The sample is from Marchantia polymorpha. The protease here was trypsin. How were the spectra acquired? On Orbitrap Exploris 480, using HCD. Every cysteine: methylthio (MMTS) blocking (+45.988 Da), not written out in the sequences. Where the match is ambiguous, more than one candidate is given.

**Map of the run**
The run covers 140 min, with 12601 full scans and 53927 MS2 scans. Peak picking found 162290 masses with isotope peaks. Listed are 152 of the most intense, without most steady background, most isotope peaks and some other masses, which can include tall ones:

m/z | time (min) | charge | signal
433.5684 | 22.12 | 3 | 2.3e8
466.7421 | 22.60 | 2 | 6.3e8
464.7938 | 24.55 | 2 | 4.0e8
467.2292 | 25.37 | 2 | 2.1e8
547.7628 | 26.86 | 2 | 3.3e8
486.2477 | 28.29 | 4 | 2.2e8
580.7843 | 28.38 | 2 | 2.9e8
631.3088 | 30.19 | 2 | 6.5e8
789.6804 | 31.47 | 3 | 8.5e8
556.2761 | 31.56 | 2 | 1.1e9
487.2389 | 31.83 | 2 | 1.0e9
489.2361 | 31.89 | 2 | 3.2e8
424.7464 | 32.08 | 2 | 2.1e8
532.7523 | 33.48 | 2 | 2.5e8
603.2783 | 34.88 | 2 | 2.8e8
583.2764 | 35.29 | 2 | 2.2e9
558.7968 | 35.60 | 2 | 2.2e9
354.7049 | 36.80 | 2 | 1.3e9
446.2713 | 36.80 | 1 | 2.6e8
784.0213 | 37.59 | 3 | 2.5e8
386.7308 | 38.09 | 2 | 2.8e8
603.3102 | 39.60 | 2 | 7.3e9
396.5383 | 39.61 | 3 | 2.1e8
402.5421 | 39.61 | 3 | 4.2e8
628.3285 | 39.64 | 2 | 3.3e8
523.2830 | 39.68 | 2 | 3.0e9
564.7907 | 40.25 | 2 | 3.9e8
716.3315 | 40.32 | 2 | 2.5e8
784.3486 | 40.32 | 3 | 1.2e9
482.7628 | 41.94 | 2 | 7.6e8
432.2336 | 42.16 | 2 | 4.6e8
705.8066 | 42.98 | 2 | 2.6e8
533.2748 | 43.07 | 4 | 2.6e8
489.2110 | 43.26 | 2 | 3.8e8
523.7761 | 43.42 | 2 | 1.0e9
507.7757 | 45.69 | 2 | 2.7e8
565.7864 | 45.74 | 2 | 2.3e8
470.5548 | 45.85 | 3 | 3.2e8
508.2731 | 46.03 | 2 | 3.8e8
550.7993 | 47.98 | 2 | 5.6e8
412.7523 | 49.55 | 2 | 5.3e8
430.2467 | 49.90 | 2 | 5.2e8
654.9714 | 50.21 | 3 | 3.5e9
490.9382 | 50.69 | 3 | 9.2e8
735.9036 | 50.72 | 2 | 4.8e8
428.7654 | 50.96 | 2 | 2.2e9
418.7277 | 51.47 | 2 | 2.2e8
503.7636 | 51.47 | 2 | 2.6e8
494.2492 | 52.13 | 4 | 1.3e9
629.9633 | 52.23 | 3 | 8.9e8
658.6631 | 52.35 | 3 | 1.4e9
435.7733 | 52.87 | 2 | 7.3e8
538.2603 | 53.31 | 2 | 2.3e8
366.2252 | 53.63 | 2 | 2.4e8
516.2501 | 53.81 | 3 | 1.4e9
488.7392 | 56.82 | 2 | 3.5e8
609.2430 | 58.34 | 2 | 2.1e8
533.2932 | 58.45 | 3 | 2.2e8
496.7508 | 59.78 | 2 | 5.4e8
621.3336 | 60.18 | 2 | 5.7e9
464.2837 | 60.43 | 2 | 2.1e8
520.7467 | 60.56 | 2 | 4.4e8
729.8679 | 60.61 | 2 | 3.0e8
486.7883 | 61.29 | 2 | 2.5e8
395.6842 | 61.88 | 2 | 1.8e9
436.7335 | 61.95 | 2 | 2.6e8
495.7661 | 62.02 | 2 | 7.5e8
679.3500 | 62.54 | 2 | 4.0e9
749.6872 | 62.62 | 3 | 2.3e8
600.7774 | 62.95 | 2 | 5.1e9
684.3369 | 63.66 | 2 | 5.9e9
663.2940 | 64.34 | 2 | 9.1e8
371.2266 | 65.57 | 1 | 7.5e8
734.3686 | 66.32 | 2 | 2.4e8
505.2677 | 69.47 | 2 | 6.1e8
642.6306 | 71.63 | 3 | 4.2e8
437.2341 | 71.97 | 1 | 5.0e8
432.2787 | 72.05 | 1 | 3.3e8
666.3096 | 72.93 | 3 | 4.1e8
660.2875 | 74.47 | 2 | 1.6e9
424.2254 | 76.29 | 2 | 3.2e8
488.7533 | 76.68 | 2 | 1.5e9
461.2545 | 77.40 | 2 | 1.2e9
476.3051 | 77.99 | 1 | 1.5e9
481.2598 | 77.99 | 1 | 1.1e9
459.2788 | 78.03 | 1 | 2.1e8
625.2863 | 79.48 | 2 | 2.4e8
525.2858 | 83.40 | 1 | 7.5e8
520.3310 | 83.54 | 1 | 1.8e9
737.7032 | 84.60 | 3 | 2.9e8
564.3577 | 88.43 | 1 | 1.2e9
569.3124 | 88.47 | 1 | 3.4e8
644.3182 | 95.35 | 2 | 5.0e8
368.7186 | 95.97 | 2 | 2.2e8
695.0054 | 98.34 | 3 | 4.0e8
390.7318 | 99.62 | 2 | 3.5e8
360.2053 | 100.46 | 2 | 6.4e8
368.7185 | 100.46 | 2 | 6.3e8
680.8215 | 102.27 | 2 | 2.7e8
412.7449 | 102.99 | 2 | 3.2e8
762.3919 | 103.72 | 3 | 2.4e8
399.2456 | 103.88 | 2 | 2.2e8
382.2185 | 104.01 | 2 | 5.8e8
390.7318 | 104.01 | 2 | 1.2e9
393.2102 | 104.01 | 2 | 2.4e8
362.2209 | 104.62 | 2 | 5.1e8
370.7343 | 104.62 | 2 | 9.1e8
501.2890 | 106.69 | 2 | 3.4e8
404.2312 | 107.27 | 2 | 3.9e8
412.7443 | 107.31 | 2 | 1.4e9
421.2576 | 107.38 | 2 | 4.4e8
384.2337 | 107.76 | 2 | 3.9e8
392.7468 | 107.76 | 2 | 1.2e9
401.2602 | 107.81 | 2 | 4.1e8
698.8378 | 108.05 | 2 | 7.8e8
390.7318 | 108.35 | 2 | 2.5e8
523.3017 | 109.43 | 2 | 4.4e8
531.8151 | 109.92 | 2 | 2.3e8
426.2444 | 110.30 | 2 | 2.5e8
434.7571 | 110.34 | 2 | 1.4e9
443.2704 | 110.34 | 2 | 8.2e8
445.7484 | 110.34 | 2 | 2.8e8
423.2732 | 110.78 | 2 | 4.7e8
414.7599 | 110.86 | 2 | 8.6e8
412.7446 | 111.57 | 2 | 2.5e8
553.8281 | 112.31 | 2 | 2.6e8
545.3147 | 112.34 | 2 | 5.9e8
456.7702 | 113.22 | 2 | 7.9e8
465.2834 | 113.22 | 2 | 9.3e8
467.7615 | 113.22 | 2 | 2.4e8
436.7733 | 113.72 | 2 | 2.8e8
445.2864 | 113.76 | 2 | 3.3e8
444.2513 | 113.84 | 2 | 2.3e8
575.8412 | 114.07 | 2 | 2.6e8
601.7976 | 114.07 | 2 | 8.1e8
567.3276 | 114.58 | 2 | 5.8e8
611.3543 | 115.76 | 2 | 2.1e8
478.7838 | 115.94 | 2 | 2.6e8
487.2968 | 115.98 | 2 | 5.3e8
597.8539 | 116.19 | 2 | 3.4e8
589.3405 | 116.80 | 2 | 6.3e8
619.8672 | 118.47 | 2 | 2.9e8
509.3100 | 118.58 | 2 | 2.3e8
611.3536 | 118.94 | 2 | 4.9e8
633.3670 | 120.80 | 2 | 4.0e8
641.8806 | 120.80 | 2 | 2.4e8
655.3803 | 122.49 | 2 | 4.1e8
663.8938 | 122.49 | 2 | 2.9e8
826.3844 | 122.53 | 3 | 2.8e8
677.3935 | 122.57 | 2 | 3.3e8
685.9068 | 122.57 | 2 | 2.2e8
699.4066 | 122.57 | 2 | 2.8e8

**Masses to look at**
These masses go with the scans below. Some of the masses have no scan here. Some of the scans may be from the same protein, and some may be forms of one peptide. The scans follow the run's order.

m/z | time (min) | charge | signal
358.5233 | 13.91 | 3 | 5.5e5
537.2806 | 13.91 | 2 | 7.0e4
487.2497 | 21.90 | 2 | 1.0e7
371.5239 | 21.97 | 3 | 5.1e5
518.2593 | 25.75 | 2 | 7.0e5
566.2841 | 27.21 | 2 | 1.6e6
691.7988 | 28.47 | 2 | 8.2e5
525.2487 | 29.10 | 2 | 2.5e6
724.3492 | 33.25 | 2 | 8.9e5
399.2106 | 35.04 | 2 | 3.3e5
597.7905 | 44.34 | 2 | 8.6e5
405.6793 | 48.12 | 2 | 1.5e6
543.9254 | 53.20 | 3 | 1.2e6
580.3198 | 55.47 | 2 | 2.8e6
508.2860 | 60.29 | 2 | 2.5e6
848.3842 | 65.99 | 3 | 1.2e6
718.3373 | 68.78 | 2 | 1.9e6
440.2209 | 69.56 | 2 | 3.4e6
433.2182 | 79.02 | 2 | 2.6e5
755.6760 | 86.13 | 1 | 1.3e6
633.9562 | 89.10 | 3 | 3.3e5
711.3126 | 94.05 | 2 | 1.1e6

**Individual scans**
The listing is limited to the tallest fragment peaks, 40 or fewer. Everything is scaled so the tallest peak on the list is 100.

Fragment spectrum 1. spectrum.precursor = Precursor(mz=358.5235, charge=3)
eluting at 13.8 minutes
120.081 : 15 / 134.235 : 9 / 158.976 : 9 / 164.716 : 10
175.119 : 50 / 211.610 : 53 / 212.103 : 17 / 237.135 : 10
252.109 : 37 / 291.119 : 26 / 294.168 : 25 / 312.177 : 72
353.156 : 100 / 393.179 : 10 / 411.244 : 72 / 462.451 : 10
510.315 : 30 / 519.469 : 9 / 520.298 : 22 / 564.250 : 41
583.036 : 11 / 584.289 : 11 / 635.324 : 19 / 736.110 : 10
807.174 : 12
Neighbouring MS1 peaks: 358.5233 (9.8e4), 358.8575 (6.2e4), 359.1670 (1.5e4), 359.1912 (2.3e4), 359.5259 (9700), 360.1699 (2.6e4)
Assignments:
m/z 175.119: y1
m/z 312.177: y2
m/z 411.244: y3
m/z 510.315: y4
m/z 252.109: b2
m/z 353.156: b3
m/z 564.250: b5
m/z 294.168: y2-H2O
m/z 212.103: internal PN
m/z 237.135: internal VH
Candidate peptides:
* HNTPNVVHR [0.99]
Protein: NTF2 domain-containing protein (AXG93_1593s1500, A0A176WNK1)

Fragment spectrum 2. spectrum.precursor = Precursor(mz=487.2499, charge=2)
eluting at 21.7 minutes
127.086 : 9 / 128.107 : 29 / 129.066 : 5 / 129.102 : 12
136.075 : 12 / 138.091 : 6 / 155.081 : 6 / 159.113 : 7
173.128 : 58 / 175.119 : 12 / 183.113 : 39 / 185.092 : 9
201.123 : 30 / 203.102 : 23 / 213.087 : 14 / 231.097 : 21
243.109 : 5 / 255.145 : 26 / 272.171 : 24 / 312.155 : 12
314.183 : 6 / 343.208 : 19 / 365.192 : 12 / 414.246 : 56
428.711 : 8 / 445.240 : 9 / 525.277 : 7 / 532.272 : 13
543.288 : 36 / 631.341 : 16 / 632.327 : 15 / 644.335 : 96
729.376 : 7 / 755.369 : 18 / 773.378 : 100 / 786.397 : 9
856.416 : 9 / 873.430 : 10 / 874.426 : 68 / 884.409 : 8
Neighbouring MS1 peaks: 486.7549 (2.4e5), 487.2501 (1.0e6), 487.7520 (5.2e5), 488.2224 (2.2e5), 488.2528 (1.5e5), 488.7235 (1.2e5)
Assignments:
m/z 175.119: y1
m/z 272.171: y2
m/z 343.208: y3
m/z 414.246: y4
m/z 543.288: y5
m/z 644.335: y6
m/z 773.378: y7
m/z 874.426: y8
m/z 201.123: b2
m/z 255.145: y2-NH3
m/z 525.277: y5-H2O
m/z 755.369: y7-H2O
m/z 856.416: y8-H2O
m/z 428.711: y8-H2O++
m/z 183.113: b2-H2O
m/z 312.155: b3-H2O
m/z 173.128: a2
m/z 203.102: internal TE-CO
m/z 213.087: internal TE-H2O
m/z 231.097: internal TE
Candidate peptides:
* VTETEAAPR [0.99]
Protein: Eukaryotic translation initiation factor 3 subunit C (AXG93_1247s1120, A0A176WN22)
Likely also present: AGGGVVSGPSGK (2+), giving b2 129.066, b4 243.109, y5 445.240, y6 532.272, y7 631.341

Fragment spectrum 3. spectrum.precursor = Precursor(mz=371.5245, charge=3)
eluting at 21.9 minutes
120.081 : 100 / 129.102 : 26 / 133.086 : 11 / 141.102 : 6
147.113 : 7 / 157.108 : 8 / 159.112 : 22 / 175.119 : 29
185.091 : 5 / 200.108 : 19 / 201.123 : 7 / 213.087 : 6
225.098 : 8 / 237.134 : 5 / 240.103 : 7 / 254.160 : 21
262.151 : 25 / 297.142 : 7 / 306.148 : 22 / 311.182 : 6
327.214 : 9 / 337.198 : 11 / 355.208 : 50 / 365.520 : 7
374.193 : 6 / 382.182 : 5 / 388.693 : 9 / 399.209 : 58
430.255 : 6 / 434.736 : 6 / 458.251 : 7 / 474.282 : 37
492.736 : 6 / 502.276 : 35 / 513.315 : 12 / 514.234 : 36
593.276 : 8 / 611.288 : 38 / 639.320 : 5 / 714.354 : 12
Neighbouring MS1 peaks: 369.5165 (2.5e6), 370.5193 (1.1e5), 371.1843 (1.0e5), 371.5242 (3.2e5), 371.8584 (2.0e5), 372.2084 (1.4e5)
Assignments:
m/z 175.119: y1
m/z 262.151: y2
m/z 399.209: y3
m/z 200.108: y3++
m/z 514.234: y4
m/z 611.288: y5
m/z 306.148: y5++
m/z 254.160: b2
m/z 355.208: b3
m/z 502.276: b4
m/z 714.354: b6
m/z 157.108: y1-H2O
m/z 382.182: y3-NH3
m/z 593.276: y5-H2O
m/z 297.142: y5-H2O++
m/z 237.134: b2-NH3
m/z 337.198: b3-H2O
m/z 327.214: a3
m/z 474.282: a4
m/z 365.520: p-H2O+++
m/z 185.091: internal PD-CO
m/z 213.087: internal PD
m/z 225.098: internal HS
m/z 120.081: Imm-F
Candidate peptides:
* RPTFPDHSR [0.99]
Protein: Eukaryotic translation initiation factor 3 subunit C (AXG93_1247s1120, A0A176WN22)

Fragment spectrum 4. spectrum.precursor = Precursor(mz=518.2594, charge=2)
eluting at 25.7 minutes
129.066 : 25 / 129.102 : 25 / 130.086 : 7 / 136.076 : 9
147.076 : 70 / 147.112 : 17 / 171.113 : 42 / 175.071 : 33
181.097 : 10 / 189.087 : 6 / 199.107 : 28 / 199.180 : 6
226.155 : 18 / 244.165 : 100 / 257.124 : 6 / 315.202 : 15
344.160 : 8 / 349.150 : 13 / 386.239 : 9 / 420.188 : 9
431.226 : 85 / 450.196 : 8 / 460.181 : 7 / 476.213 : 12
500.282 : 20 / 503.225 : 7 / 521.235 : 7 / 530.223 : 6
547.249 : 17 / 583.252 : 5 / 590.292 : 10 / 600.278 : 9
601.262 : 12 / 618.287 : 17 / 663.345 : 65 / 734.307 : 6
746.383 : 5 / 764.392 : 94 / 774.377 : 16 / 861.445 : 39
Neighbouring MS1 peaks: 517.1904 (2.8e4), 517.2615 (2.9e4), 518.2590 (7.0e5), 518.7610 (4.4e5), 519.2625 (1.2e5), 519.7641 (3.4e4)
Assignments:
m/z 147.112: y1
m/z 244.165: y2
m/z 315.202: y3
m/z 386.239: y4
m/z 500.282: y5
m/z 663.345: y6
m/z 764.392: y7
m/z 861.445: y8
m/z 431.226: y8++
m/z 175.071: b2
m/z 129.102: y1-H2O
m/z 130.086: y1-NH3
m/z 226.155: y2-H2O
m/z 746.383: y7-H2O
m/z 147.076: a2
m/z 171.113: internal PT-CO
m/z 181.097: internal PT-H2O
m/z 199.107: internal PT
m/z 257.124: internal NAA
m/z 349.150: internal YNA
m/z 420.188: internal YNAA
m/z 450.196: internal TYNA
m/z 476.213: internal PTYN
m/z 547.249: internal PTYNA
m/z 618.287: internal PTYNAA
m/z 136.076: Imm-Y
Candidate peptides:
* SSPTYNAAPK [0.99]
Protein: NTF2 domain-containing protein (AXG93_1593s1500, A0A176WNK1)

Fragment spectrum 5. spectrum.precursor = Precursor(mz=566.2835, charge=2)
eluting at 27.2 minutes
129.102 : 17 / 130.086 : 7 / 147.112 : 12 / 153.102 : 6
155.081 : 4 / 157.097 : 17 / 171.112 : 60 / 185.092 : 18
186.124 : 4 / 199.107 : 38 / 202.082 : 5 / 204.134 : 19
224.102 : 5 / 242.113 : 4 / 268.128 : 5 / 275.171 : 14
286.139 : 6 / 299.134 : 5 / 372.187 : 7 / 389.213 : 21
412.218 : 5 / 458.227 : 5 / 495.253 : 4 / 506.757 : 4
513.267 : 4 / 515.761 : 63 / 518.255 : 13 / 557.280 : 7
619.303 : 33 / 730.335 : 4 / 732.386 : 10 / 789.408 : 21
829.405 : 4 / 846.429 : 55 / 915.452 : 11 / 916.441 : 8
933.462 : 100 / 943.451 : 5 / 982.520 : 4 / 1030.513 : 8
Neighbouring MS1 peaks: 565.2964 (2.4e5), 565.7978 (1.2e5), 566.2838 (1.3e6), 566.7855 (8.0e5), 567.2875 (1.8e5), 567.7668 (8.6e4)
Assignments:
m/z 147.112: y1
m/z 204.134: y2
m/z 275.171: y3
m/z 389.213: y4
m/z 518.255: y5
m/z 619.303: y6
m/z 732.386: y7
m/z 789.408: y8
m/z 846.429: y9
m/z 933.462: y10
m/z 1030.513: y11
m/z 515.761: y11++
m/z 199.107: b2
m/z 286.139: b3
m/z 513.267: b6
m/z 129.102: y1-H2O
m/z 130.086: y1-NH3
m/z 186.124: y2-H2O
m/z 372.187: y4-NH3
m/z 829.405: y9-NH3
m/z 915.452: y10-H2O
m/z 916.441: y10-NH3
m/z 458.227: y10-H2O++
m/z 506.757: y11-H2O++
m/z 268.128: b3-H2O
m/z 495.253: b6-H2O
m/z 171.112: a2
m/z 557.280: p-H2O++
m/z 157.097: internal PS-CO
m/z 185.092: internal PS
m/z 202.082: internal SGG
m/z 224.102: internal PSG-H2O
m/z 242.113: internal PSG
m/z 299.134: internal PSGG
m/z 412.218: internal PSGGL
Candidate peptides:
* TPSGGLTENAGK [0.99]
Protein: protein disulfide-isomerase (AXG93_763s1270, A0A176WRD3)

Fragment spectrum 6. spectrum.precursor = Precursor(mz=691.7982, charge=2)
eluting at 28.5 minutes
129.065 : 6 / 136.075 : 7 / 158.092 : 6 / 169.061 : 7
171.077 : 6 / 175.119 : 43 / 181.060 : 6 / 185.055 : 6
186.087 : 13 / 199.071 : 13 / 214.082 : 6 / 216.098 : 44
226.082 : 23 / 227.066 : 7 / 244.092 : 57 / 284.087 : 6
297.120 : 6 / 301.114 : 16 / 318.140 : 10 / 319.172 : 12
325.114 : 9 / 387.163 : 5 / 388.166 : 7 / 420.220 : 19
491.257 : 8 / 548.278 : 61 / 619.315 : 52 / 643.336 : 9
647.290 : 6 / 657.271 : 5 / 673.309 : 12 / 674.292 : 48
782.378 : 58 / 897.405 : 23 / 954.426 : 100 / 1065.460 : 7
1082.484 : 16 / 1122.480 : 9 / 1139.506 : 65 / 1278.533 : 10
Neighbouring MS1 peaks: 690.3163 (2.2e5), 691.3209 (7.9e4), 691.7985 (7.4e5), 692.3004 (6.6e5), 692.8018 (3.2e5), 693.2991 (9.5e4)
Assignments:
m/z 175.119: y1
m/z 319.172: y3
m/z 420.220: y4
m/z 491.257: y5
m/z 548.278: y6
m/z 619.315: y7
m/z 782.378: y8
m/z 897.405: y9
m/z 954.426: y10
m/z 1082.484: y11
m/z 1139.506: y12
m/z 244.092: b2
m/z 301.114: b3
m/z 158.092: y1-NH3
m/z 1065.460: y11-NH3
m/z 1122.480: y12-NH3
m/z 226.082: b2-H2O
m/z 227.066: b2-NH3
m/z 284.087: b3-NH3
m/z 216.098: a2
m/z 129.065: internal AG
m/z 186.087: internal GQ
m/z 136.075: Imm-Y
Candidate peptides:
* NEGQGDYAGATSGR [0.99]
Protein: Eukaryotic translation initiation factor 3 subunit C (AXG93_1247s1120, A0A176WN22)

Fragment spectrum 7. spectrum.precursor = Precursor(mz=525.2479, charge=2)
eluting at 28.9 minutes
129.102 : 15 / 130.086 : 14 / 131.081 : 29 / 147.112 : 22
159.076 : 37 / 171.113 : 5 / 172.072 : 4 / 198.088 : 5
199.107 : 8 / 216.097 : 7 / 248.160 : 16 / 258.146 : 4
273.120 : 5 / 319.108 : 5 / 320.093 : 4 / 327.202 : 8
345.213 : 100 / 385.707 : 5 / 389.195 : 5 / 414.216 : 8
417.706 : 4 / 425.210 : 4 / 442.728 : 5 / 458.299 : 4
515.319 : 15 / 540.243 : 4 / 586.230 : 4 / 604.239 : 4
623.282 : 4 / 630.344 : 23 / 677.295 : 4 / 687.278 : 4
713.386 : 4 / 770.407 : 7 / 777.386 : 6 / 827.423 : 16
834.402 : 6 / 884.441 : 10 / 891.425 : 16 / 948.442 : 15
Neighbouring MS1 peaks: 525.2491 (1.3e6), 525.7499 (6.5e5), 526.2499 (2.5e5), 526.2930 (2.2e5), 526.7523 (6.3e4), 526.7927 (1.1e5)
Assignments:
m/z 147.112: y1
m/z 248.160: y2
m/z 345.213: y3
m/z 458.299: y4
m/z 515.319: y5
m/z 630.344: y6
m/z 777.386: y7
m/z 389.195: y7++
m/z 834.402: y8
m/z 417.706: y8++
m/z 891.425: y9
m/z 948.442: y10
m/z 159.076: b2
m/z 216.097: b3
m/z 273.120: b4
m/z 129.102: y1-H2O
m/z 130.086: y1-NH3
m/z 327.202: y3-H2O
m/z 713.386: y7-CH4SO
m/z 770.407: y8-CH4SO
m/z 385.707: y8-CH4SO++
m/z 827.423: y9-CH4SO
m/z 884.441: y10-CH4SO
m/z 198.088: b3-H2O
m/z 687.278: b8-H2O
m/z 131.081: a2
m/z 171.113: internal GL
m/z 172.072: internal GGG
m/z 199.107: internal PT
m/z 319.108: internal GGGM[+15.9949]
m/z 320.093: internal GM[+15.9949]D
Candidate peptides:
* TGGGM[+15.9949]DGLPTK [0.99]
Protein: Eukaryotic translation initiation factor 3 subunit C (AXG93_1247s1120, A0A176WN22)

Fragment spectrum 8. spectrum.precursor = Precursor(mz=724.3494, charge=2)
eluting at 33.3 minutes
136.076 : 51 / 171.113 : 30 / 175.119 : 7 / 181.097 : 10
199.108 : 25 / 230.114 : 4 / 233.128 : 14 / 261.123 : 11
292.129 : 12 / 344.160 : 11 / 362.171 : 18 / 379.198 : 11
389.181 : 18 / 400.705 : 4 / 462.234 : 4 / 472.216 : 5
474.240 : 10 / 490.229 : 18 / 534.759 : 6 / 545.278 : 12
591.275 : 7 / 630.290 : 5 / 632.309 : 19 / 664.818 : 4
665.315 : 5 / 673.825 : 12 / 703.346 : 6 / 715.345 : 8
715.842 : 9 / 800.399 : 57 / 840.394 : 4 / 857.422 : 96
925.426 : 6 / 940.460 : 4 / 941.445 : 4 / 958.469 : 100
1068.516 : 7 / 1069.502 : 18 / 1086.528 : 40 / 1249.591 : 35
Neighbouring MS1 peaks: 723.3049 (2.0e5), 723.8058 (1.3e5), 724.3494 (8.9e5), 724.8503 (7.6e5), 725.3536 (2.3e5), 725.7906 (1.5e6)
Assignments:
m/z 175.119: y1
m/z 474.240: y5
m/z 545.278: y6
m/z 632.309: y7
m/z 703.346: y8
m/z 800.399: y9
m/z 400.705: y9++
m/z 857.422: y10
m/z 958.469: y11
m/z 1086.528: y12
m/z 1249.591: y13
m/z 673.825: y14++
m/z 199.108: b2
m/z 362.171: b3
m/z 490.229: b4
m/z 591.275: b5
m/z 840.394: y10-NH3
m/z 940.460: y11-H2O
m/z 941.445: y11-NH3
m/z 1068.516: y12-H2O
m/z 1069.502: y12-NH3
m/z 534.759: y12-H2O++
m/z 664.818: y14-H2O++
m/z 665.315: y14-NH3++
m/z 181.097: b2-H2O
m/z 344.160: b3-H2O
m/z 472.216: b4-H2O
m/z 630.290: b6-H2O
m/z 171.113: a2
m/z 462.234: a4
m/z 715.345: p-H2O++
m/z 715.842: p-NH3++
m/z 230.114: internal QT
m/z 233.128: internal PY-CO
m/z 261.123: internal PY
m/z 292.129: internal YQ
m/z 389.181: internal PYQ
m/z 136.076: Imm-Y
Candidate peptides:
* TPYQTGPASAGGANR [0.99]
Protein: Eukaryotic translation initiation factor 3 subunit C (AXG93_1247s1120, A0A176WN22)

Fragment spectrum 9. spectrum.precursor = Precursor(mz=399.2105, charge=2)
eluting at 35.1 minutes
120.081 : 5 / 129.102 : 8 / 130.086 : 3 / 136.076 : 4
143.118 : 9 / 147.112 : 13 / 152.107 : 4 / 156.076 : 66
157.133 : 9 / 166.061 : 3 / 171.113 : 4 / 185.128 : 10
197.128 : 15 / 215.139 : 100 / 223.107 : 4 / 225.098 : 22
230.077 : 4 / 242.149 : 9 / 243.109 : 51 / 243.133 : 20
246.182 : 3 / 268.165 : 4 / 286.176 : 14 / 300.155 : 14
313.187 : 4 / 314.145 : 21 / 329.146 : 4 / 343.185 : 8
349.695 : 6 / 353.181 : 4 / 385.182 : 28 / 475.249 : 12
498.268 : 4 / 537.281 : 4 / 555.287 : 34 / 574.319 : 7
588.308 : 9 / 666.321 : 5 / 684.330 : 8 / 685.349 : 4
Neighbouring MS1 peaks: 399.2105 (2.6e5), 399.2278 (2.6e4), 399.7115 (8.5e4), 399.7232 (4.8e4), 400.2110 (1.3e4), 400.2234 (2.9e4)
Assignments:
m/z 156.076: y1
m/z 243.109: y2
m/z 314.145: y3
m/z 385.182: y4
m/z 498.268: y5
m/z 555.287: y6
m/z 684.330: y7
m/z 243.133: b2
m/z 300.155: b3
m/z 225.098: y2-H2O
m/z 537.281: y6-H2O
m/z 666.321: y7-H2O
m/z 215.139: a2
m/z 143.118: internal GI-CO
m/z 157.133: internal IA-CO
m/z 171.113: internal GI
m/z 185.128: internal IA
m/z 242.149: internal GIA
m/z 313.187: internal GIAA
Candidate peptides:
* LEGIAASH [0.99]
Protein: protein disulfide-isomerase (AXG93_763s1270, A0A176WRD3)

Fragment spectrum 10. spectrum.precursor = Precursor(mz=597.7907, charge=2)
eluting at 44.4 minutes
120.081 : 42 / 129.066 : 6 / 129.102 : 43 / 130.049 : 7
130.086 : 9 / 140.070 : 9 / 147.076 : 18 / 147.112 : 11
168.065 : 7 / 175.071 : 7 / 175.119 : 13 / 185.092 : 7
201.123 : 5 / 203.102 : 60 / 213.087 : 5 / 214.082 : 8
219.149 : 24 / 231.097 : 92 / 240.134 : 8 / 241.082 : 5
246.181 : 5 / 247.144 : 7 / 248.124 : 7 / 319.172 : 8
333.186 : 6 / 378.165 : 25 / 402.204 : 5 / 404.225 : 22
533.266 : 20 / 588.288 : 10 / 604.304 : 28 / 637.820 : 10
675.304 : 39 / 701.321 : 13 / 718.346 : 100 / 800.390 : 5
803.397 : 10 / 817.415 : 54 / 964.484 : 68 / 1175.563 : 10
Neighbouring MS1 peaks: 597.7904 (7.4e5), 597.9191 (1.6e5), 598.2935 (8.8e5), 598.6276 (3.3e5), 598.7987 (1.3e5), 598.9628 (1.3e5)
Assignments:
m/z 175.119: y1
m/z 333.186: y3
m/z 404.225: y4
m/z 533.266: y5
m/z 604.304: y6
m/z 718.346: y7
m/z 817.415: y8
m/z 964.484: y9
m/z 231.097: b2
m/z 378.165: b3
m/z 701.321: y7-NH3
m/z 800.390: y8-NH3
m/z 213.087: b2-H2O
m/z 203.102: a2
m/z 129.066: internal AG
m/z 219.149: internal FV-CO
m/z 247.144: internal FV
m/z 120.081: Imm-F
Candidate peptides:
* TEFVNAEAGTR [0.99]
Protein: protein disulfide-isomerase (AXG93_763s1270, A0A176WRD3)

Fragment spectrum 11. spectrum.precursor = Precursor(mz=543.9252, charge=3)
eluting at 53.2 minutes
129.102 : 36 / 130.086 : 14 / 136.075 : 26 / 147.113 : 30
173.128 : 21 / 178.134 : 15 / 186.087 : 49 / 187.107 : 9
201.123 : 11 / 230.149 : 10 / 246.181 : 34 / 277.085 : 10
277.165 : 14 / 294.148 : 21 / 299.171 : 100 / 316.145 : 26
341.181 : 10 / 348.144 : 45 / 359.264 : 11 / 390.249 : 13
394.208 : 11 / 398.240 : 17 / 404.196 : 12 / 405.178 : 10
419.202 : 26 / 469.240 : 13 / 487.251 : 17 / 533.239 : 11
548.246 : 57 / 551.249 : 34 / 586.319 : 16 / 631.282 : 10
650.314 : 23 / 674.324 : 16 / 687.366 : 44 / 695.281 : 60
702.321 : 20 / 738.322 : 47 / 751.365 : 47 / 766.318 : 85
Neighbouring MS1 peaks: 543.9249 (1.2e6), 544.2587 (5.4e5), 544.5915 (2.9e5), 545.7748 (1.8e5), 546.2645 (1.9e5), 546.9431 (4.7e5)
Assignments:
m/z 147.113: y1
m/z 294.148: y2
m/z 551.249: y4
m/z 650.314: y5
m/z 751.365: y6
m/z 419.202: b3
m/z 548.246: b4
m/z 695.281: b5
m/z 348.144: b5++
m/z 766.318: b6
m/z 129.102: y1-H2O
m/z 130.086: y1-NH3
m/z 230.149: y2-CH4SO
m/z 404.196: y3-H2O
m/z 405.178: y3-NH3
m/z 487.251: y4-CH4SO
m/z 533.239: y4-H2O
m/z 586.319: y5-CH4SO
m/z 687.366: y6-CH4SO
m/z 631.282: b5-CH4SO
m/z 702.321: b6-CH4SO
m/z 738.322: a6
m/z 173.128: internal TV-CO
m/z 201.123: internal TV
m/z 277.085: internal EM[+15.9949]
Candidate peptides:
* RFDEM[+15.9949]ALTVEQM[+15.9949]K [0.99]
Protein: Eukaryotic translation initiation factor 3 subunit C (AXG93_1247s1120, A0A176WN22)

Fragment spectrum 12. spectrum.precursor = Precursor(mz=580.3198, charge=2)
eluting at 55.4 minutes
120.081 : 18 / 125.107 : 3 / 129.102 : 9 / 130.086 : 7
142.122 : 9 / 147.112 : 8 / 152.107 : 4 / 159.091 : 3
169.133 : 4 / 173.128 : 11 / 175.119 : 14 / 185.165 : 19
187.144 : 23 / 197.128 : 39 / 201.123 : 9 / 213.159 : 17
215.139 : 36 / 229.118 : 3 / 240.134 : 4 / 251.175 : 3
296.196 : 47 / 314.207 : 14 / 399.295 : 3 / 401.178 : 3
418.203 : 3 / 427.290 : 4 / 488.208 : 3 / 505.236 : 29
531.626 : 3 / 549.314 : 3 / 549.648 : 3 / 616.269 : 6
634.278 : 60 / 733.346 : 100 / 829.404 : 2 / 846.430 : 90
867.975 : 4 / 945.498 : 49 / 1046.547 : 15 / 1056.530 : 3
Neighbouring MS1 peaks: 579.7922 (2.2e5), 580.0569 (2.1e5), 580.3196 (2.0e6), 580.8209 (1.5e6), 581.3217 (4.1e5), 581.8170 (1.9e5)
Assignments:
m/z 175.119: y1
m/z 418.203: y3
m/z 505.236: y4
m/z 634.278: y5
m/z 733.346: y6
m/z 846.430: y7
m/z 945.498: y8
m/z 1046.547: y9
m/z 215.139: b2
m/z 314.207: b3
m/z 427.290: b4
m/z 401.178: y3-NH3
m/z 488.208: y4-NH3
m/z 616.269: y5-H2O
m/z 829.404: y7-NH3
m/z 197.128: b2-H2O
m/z 296.196: b3-H2O
m/z 187.144: a2
m/z 399.295: a4
m/z 173.128: internal TV-CO
m/z 185.165: internal VL-CO
m/z 201.123: internal TV
m/z 213.159: internal VL
m/z 229.118: internal VE
Candidate peptides:
* LTVLVESNER [0.99]
Protein: Eukaryotic translation initiation factor 3 subunit C (AXG93_1247s1120, A0A176WN22)

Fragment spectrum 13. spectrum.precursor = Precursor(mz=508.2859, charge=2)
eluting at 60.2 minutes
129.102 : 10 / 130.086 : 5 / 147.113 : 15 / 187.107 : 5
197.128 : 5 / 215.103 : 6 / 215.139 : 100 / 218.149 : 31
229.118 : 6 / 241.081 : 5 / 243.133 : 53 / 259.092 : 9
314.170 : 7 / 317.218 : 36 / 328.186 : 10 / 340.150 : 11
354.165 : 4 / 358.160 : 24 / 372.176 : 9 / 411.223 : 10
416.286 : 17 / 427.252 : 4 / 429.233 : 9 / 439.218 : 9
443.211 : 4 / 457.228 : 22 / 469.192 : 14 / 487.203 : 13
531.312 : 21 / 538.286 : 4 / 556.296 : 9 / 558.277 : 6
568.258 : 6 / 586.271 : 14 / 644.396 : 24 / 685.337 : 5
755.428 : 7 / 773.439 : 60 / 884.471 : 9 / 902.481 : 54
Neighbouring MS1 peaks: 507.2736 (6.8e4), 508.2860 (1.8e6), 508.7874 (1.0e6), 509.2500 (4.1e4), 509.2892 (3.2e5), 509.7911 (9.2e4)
Assignments:
m/z 147.113: y1
m/z 218.149: y2
m/z 317.218: y3
m/z 416.286: y4
m/z 531.312: y5
m/z 644.396: y6
m/z 773.439: y7
m/z 902.481: y8
m/z 243.133: b2
m/z 372.176: b3
m/z 129.102: y1-H2O
m/z 130.086: y1-NH3
m/z 755.428: y7-H2O
m/z 884.471: y8-H2O
m/z 354.165: b3-H2O
m/z 215.139: a2
m/z 187.107: internal DV-CO
m/z 215.103: internal DV
m/z 229.118: internal LD
m/z 241.081: internal EE-H2O
m/z 259.092: internal EE
m/z 314.170: internal DVV
m/z 328.186: internal LDV
m/z 340.150: internal ELD-H2O
m/z 358.160: internal ELD
m/z 427.252: internal LDVV
m/z 457.228: internal ELDV
m/z 487.203: internal EELD
Candidate peptides:
* IEELDVVAK [0.99]
Protein: protein disulfide-isomerase (AXG93_763s1270, A0A176WRD3)

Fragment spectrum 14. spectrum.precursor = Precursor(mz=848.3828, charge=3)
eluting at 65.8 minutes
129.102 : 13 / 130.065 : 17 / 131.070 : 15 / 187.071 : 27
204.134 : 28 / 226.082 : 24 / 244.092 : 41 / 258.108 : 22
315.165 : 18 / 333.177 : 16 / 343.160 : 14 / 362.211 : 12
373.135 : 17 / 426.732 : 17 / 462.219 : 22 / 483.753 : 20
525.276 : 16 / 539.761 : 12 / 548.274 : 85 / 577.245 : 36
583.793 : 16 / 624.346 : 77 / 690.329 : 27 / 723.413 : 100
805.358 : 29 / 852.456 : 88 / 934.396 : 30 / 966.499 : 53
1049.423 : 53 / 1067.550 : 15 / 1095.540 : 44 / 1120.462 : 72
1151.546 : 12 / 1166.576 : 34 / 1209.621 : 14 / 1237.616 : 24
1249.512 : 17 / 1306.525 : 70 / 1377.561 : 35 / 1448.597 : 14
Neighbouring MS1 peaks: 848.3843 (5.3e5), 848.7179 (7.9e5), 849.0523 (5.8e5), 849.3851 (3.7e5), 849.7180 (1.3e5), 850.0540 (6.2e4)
Assignments:
m/z 204.134: y2
m/z 333.177: y3
m/z 462.219: y4
m/z 577.245: y5
m/z 690.329: y6
m/z 805.358: y7
m/z 934.396: y8
m/z 1049.423: y9
m/z 1120.462: y10
m/z 1249.512: y11
m/z 1306.525: y12
m/z 1377.561: y13
m/z 1448.597: y14
m/z 525.276: b5
m/z 624.346: b6
m/z 723.413: b7
m/z 362.211: b7++
m/z 852.456: b8
m/z 426.732: b8++
m/z 966.499: b9
m/z 483.753: b9++
m/z 1095.540: b10
m/z 548.274: b10++
m/z 1166.576: b11
m/z 583.793: b11++
m/z 1237.616: b12
m/z 129.102: y1-H2O
m/z 315.165: y3-H2O
m/z 539.761: b10-NH3++
m/z 1067.550: a10
m/z 1209.621: a12
m/z 187.071: internal GE
m/z 226.082: internal EN-H2O
m/z 244.092: internal EN
m/z 258.108: internal AGE
m/z 343.160: internal VEN
m/z 373.135: internal ENE
Candidate peptides:
* ARPEAVVENEAAGEADEDLDEEGK [0.99]
Protein: Eukaryotic translation initiation factor 3 subunit C (AXG93_1247s1120, A0A176WN22)

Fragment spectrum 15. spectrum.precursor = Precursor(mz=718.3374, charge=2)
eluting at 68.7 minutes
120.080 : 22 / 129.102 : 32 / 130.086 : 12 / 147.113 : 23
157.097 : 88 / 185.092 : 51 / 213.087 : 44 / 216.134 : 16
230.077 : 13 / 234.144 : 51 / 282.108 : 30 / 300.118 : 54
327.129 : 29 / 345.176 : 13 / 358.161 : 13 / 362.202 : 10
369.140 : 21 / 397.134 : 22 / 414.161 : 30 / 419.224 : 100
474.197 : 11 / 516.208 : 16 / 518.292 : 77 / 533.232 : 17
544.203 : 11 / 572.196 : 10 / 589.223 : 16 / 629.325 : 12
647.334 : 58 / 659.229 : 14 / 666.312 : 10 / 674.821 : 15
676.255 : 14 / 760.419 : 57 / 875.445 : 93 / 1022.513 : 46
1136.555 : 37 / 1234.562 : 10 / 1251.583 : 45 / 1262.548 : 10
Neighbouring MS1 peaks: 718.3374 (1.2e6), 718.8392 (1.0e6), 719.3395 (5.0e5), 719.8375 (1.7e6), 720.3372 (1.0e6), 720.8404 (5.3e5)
Assignments:
m/z 147.113: y1
m/z 234.144: y2
m/z 362.202: y3
m/z 419.224: y4
m/z 518.292: y5
m/z 647.334: y6
m/z 760.419: y7
m/z 875.445: y8
m/z 1022.513: y9
m/z 1136.555: y10
m/z 1251.583: y11
m/z 674.821: y12++
m/z 185.092: b2
m/z 300.118: b3
m/z 414.161: b4
m/z 676.255: b6
m/z 129.102: y1-H2O
m/z 130.086: y1-NH3
m/z 216.134: y2-H2O
m/z 345.176: y3-NH3
m/z 629.325: y6-H2O
m/z 1234.562: y11-NH3
m/z 666.312: y12-NH3++
m/z 282.108: b3-H2O
m/z 397.134: b4-NH3
m/z 544.203: b5-NH3
m/z 659.229: b6-NH3
m/z 157.097: a2
m/z 213.087: internal PD
m/z 230.077: internal DN
m/z 327.129: internal PDN
m/z 358.161: internal DLE
m/z 474.197: internal PDNF
m/z 589.223: internal PDNFD
m/z 120.080: Imm-F
Candidate peptides:
* SPDNFDLEVGQSK [0.99]
Protein: protein disulfide-isomerase (AXG93_763s1270, A0A176WRD3)

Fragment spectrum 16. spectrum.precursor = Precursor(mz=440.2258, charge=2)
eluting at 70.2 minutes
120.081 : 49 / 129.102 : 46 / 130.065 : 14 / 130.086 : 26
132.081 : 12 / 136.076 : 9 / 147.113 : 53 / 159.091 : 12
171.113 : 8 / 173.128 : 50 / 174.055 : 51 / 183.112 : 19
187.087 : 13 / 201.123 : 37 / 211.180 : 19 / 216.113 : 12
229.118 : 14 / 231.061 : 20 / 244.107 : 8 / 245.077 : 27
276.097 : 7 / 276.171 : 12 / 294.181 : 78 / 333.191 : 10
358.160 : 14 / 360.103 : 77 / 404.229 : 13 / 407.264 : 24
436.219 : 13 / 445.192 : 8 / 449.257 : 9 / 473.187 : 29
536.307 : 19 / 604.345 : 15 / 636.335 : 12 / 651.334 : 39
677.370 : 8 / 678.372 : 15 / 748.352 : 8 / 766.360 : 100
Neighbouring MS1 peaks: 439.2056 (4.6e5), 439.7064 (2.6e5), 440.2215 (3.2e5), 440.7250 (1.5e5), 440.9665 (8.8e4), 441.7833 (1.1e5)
Assignments:
m/z 147.113: y1
m/z 294.181: y2
m/z 407.264: y3
m/z 536.307: y4
m/z 651.334: y5
m/z 766.360: y6
m/z 229.118: b2
m/z 473.187: b4
m/z 129.102: y1-H2O
m/z 130.086: y1-NH3
m/z 276.171: y2-H2O
m/z 748.352: y6-H2O
m/z 201.123: a2
m/z 445.192: a4
m/z 231.061: internal DD
m/z 245.077: internal DE
m/z 358.160: internal DEL
m/z 360.103: internal DDE
m/z 120.081: Imm-F
Candidate peptides:
* LDDELFK [0.99]
Protein: Eukaryotic translation initiation factor 3 subunit C (AXG93_1247s1120, A0A176WN22)

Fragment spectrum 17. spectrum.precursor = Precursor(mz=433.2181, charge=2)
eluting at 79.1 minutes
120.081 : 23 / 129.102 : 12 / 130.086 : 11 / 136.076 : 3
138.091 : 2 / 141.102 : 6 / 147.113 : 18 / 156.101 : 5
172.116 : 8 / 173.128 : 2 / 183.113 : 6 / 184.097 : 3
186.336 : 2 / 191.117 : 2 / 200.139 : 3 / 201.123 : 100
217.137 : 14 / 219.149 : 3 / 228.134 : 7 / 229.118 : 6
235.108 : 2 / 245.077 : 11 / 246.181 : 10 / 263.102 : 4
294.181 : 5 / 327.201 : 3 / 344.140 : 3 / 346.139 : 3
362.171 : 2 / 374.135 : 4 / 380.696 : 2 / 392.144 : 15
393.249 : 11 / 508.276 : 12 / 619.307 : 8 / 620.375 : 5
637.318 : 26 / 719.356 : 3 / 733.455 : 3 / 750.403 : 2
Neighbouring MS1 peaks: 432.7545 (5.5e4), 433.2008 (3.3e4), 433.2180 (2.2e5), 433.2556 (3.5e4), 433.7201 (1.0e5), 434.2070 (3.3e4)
Assignments:
m/z 147.113: y1
m/z 246.181: y2
m/z 393.249: y3
m/z 508.276: y4
m/z 637.318: y5
m/z 750.403: y6
m/z 229.118: b2
m/z 129.102: y1-H2O
m/z 130.086: y1-NH3
m/z 619.307: y5-H2O
m/z 201.123: a2
m/z 235.108: internal DF-CO
m/z 245.077: internal ED
m/z 263.102: internal DF
m/z 362.171: internal DFV
m/z 374.135: internal EDF-H2O
m/z 392.144: internal EDF
m/z 120.081: Imm-F
Candidate peptides:
* DLEDFVK [0.99]
Protein: protein disulfide-isomerase (AXG93_763s1270, A0A176WRD3)

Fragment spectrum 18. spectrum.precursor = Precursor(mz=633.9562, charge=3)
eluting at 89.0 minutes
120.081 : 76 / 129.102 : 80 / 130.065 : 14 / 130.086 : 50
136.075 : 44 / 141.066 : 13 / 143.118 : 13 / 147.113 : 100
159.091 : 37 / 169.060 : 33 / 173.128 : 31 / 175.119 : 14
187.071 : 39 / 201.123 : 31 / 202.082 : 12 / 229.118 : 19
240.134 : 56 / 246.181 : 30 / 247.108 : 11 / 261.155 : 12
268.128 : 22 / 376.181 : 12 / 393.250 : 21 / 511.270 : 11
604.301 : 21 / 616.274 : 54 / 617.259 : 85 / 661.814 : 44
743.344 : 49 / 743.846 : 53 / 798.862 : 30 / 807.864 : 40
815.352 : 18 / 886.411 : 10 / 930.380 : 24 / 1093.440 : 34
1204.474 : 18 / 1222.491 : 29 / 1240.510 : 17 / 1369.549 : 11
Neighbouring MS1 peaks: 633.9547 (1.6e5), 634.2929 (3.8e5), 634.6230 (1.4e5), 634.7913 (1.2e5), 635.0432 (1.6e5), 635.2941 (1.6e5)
Relative to scan 17, this peptide measures about 1034.43 Da heavier. Shared peaks include scan 17's y1, y2 and y3.
Assignments:
m/z 147.113: y1
m/z 246.181: y2
m/z 393.250: y3
m/z 511.270: y8++
m/z 604.301: y10++
m/z 661.814: y11++
m/z 743.344: y12++
m/z 807.864: y13++
m/z 187.071: b2
m/z 129.102: y1-H2O
m/z 130.086: y1-NH3
m/z 798.862: y13-H2O++
m/z 169.060: b2-H2O
m/z 268.128: b3-H2O
m/z 201.123: internal VE-CO
m/z 229.118: internal VE
m/z 120.081: Imm-F
m/z 136.075: Imm-Y
m/z 743.846: y12++ M+1
Candidate peptides:
* EGVEYDADRDLEDFVK [0.99]
Protein: protein disulfide-isomerase (AXG93_763s1270, A0A176WRD3)

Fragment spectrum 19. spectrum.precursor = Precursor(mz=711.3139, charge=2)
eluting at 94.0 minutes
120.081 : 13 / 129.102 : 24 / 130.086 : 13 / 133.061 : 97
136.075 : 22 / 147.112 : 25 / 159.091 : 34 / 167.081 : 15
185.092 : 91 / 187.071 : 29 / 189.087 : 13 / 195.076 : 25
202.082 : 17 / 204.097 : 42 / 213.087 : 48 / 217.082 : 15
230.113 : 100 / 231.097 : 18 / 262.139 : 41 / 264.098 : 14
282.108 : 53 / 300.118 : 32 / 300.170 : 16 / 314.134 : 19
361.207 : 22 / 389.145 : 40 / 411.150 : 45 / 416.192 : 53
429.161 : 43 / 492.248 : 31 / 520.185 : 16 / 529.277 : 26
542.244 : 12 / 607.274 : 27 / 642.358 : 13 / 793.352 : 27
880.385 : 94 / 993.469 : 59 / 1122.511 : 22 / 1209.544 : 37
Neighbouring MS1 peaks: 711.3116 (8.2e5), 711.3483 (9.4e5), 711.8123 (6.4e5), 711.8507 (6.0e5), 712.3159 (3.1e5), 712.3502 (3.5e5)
Assignments:
m/z 147.112: y1
m/z 262.139: y2
m/z 361.207: y3
m/z 492.248: y4
m/z 607.274: y5
m/z 793.352: y6
m/z 880.385: y7
m/z 993.469: y8
m/z 1122.511: y9
m/z 1209.544: y10
m/z 213.087: b2
m/z 300.118: b3
m/z 429.161: b4
m/z 542.244: b5
m/z 129.102: y1-H2O
m/z 130.086: y1-NH3
m/z 195.076: b2-H2O
m/z 282.108: b3-H2O
m/z 411.150: b4-H2O
m/z 185.092: a2
m/z 189.087: internal SE-CO
m/z 217.082: internal SE
m/z 314.134: internal PSE
m/z 389.145: internal SWD
m/z 520.185: internal SWDM
m/z 159.091: Imm-W
Candidate peptides:
* DPSEISWDMVDK [0.99]
Protein: Eukaryotic translation initiation factor 3 subunit C (AXG93_1247s1120, A0A176WN22)

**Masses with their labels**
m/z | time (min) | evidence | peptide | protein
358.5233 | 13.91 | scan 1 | HNTPNVVHR | NTF2 domain-containing protein (A0A176WNK1)
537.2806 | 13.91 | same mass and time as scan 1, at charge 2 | HNTPNVVHR | NTF2 domain-containing protein (A0A176WNK1)
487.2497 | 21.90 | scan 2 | VTETEAAPR | Eukaryotic translation initiation factor 3 subunit C (A0A176WN22)
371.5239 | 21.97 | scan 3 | RPTFPDHSR | Eukaryotic translation initiation factor 3 subunit C (A0A176WN22)
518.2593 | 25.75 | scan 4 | SSPTYNAAPK | NTF2 domain-containing protein (A0A176WNK1)
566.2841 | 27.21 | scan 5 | TPSGGLTENAGK | protein disulfide-isomerase (A0A176WRD3)
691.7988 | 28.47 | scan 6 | NEGQGDYAGATSGR | Eukaryotic translation initiation factor 3 subunit C (A0A176WN22)
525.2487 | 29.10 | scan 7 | TGGGM[+15.9949]DGLPTK | Eukaryotic translation initiation factor 3 subunit C (A0A176WN22)
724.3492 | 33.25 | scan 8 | TPYQTGPASAGGANR | Eukaryotic translation initiation factor 3 subunit C (A0A176WN22)
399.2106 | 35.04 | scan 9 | LEGIAASH | protein disulfide-isomerase (A0A176WRD3)
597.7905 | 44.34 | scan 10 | TEFVNAEAGTR | protein disulfide-isomerase (A0A176WRD3)
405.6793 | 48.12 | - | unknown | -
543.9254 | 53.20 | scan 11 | RFDEM[+15.9949]ALTVEQM[+15.9949]K | Eukaryotic translation initiation factor 3 subunit C (A0A176WN22)
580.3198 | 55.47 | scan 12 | LTVLVESNER | Eukaryotic translation initiation factor 3 subunit C (A0A176WN22)
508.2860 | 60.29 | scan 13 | IEELDVVAK | protein disulfide-isomerase (A0A176WRD3)
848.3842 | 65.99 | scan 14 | ARPEAVVENEAAGEADEDLDEEGK | Eukaryotic translation initiation factor 3 subunit C (A0A176WN22)
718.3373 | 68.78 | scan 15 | SPDNFDLEVGQSK | protein disulfide-isomerase (A0A176WRD3)
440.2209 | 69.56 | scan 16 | LDDELFK | Eukaryotic translation initiation factor 3 subunit C (A0A176WN22)
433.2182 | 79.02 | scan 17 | DLEDFVK | protein disulfide-isomerase (A0A176WRD3)
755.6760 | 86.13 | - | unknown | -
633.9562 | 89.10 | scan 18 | EGVEYDADRDLEDFVK | protein disulfide-isomerase (A0A176WRD3)
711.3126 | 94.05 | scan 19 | DPSEISWDMVDK | Eukaryotic translation initiation factor 3 subunit C (A0A176WN22)

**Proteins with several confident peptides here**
- Scans 1 and 4: 2 peptides of NTF2 domain-containing protein (AXG93_1593s1500, A0A176WNK1). These scans cover residues 31-39 and 266-275 of its 523 residues.
- Scans 2, 3, 6, 7, 8, 11, 12, 14, 16 and 19: 10 peptides of Eukaryotic translation initiation factor 3 subunit C (AXG93_1247s1120, A0A176WN22). These scans cover residues 70-82, 110-118, 244-255, 375-381, 453-476, 500-508, 821-830, 836-846, 849-862 and 948-962 of its 981 residues.
- Scans 5, 9, 10, 13, 15, 17 and 18: 7 peptides of protein disulfide-isomerase (AXG93_763s1270, A0A176WRD3). These scans cover residues 33-45, 127-137, 232-247, 258-278 and 302-309 of its 365 residues.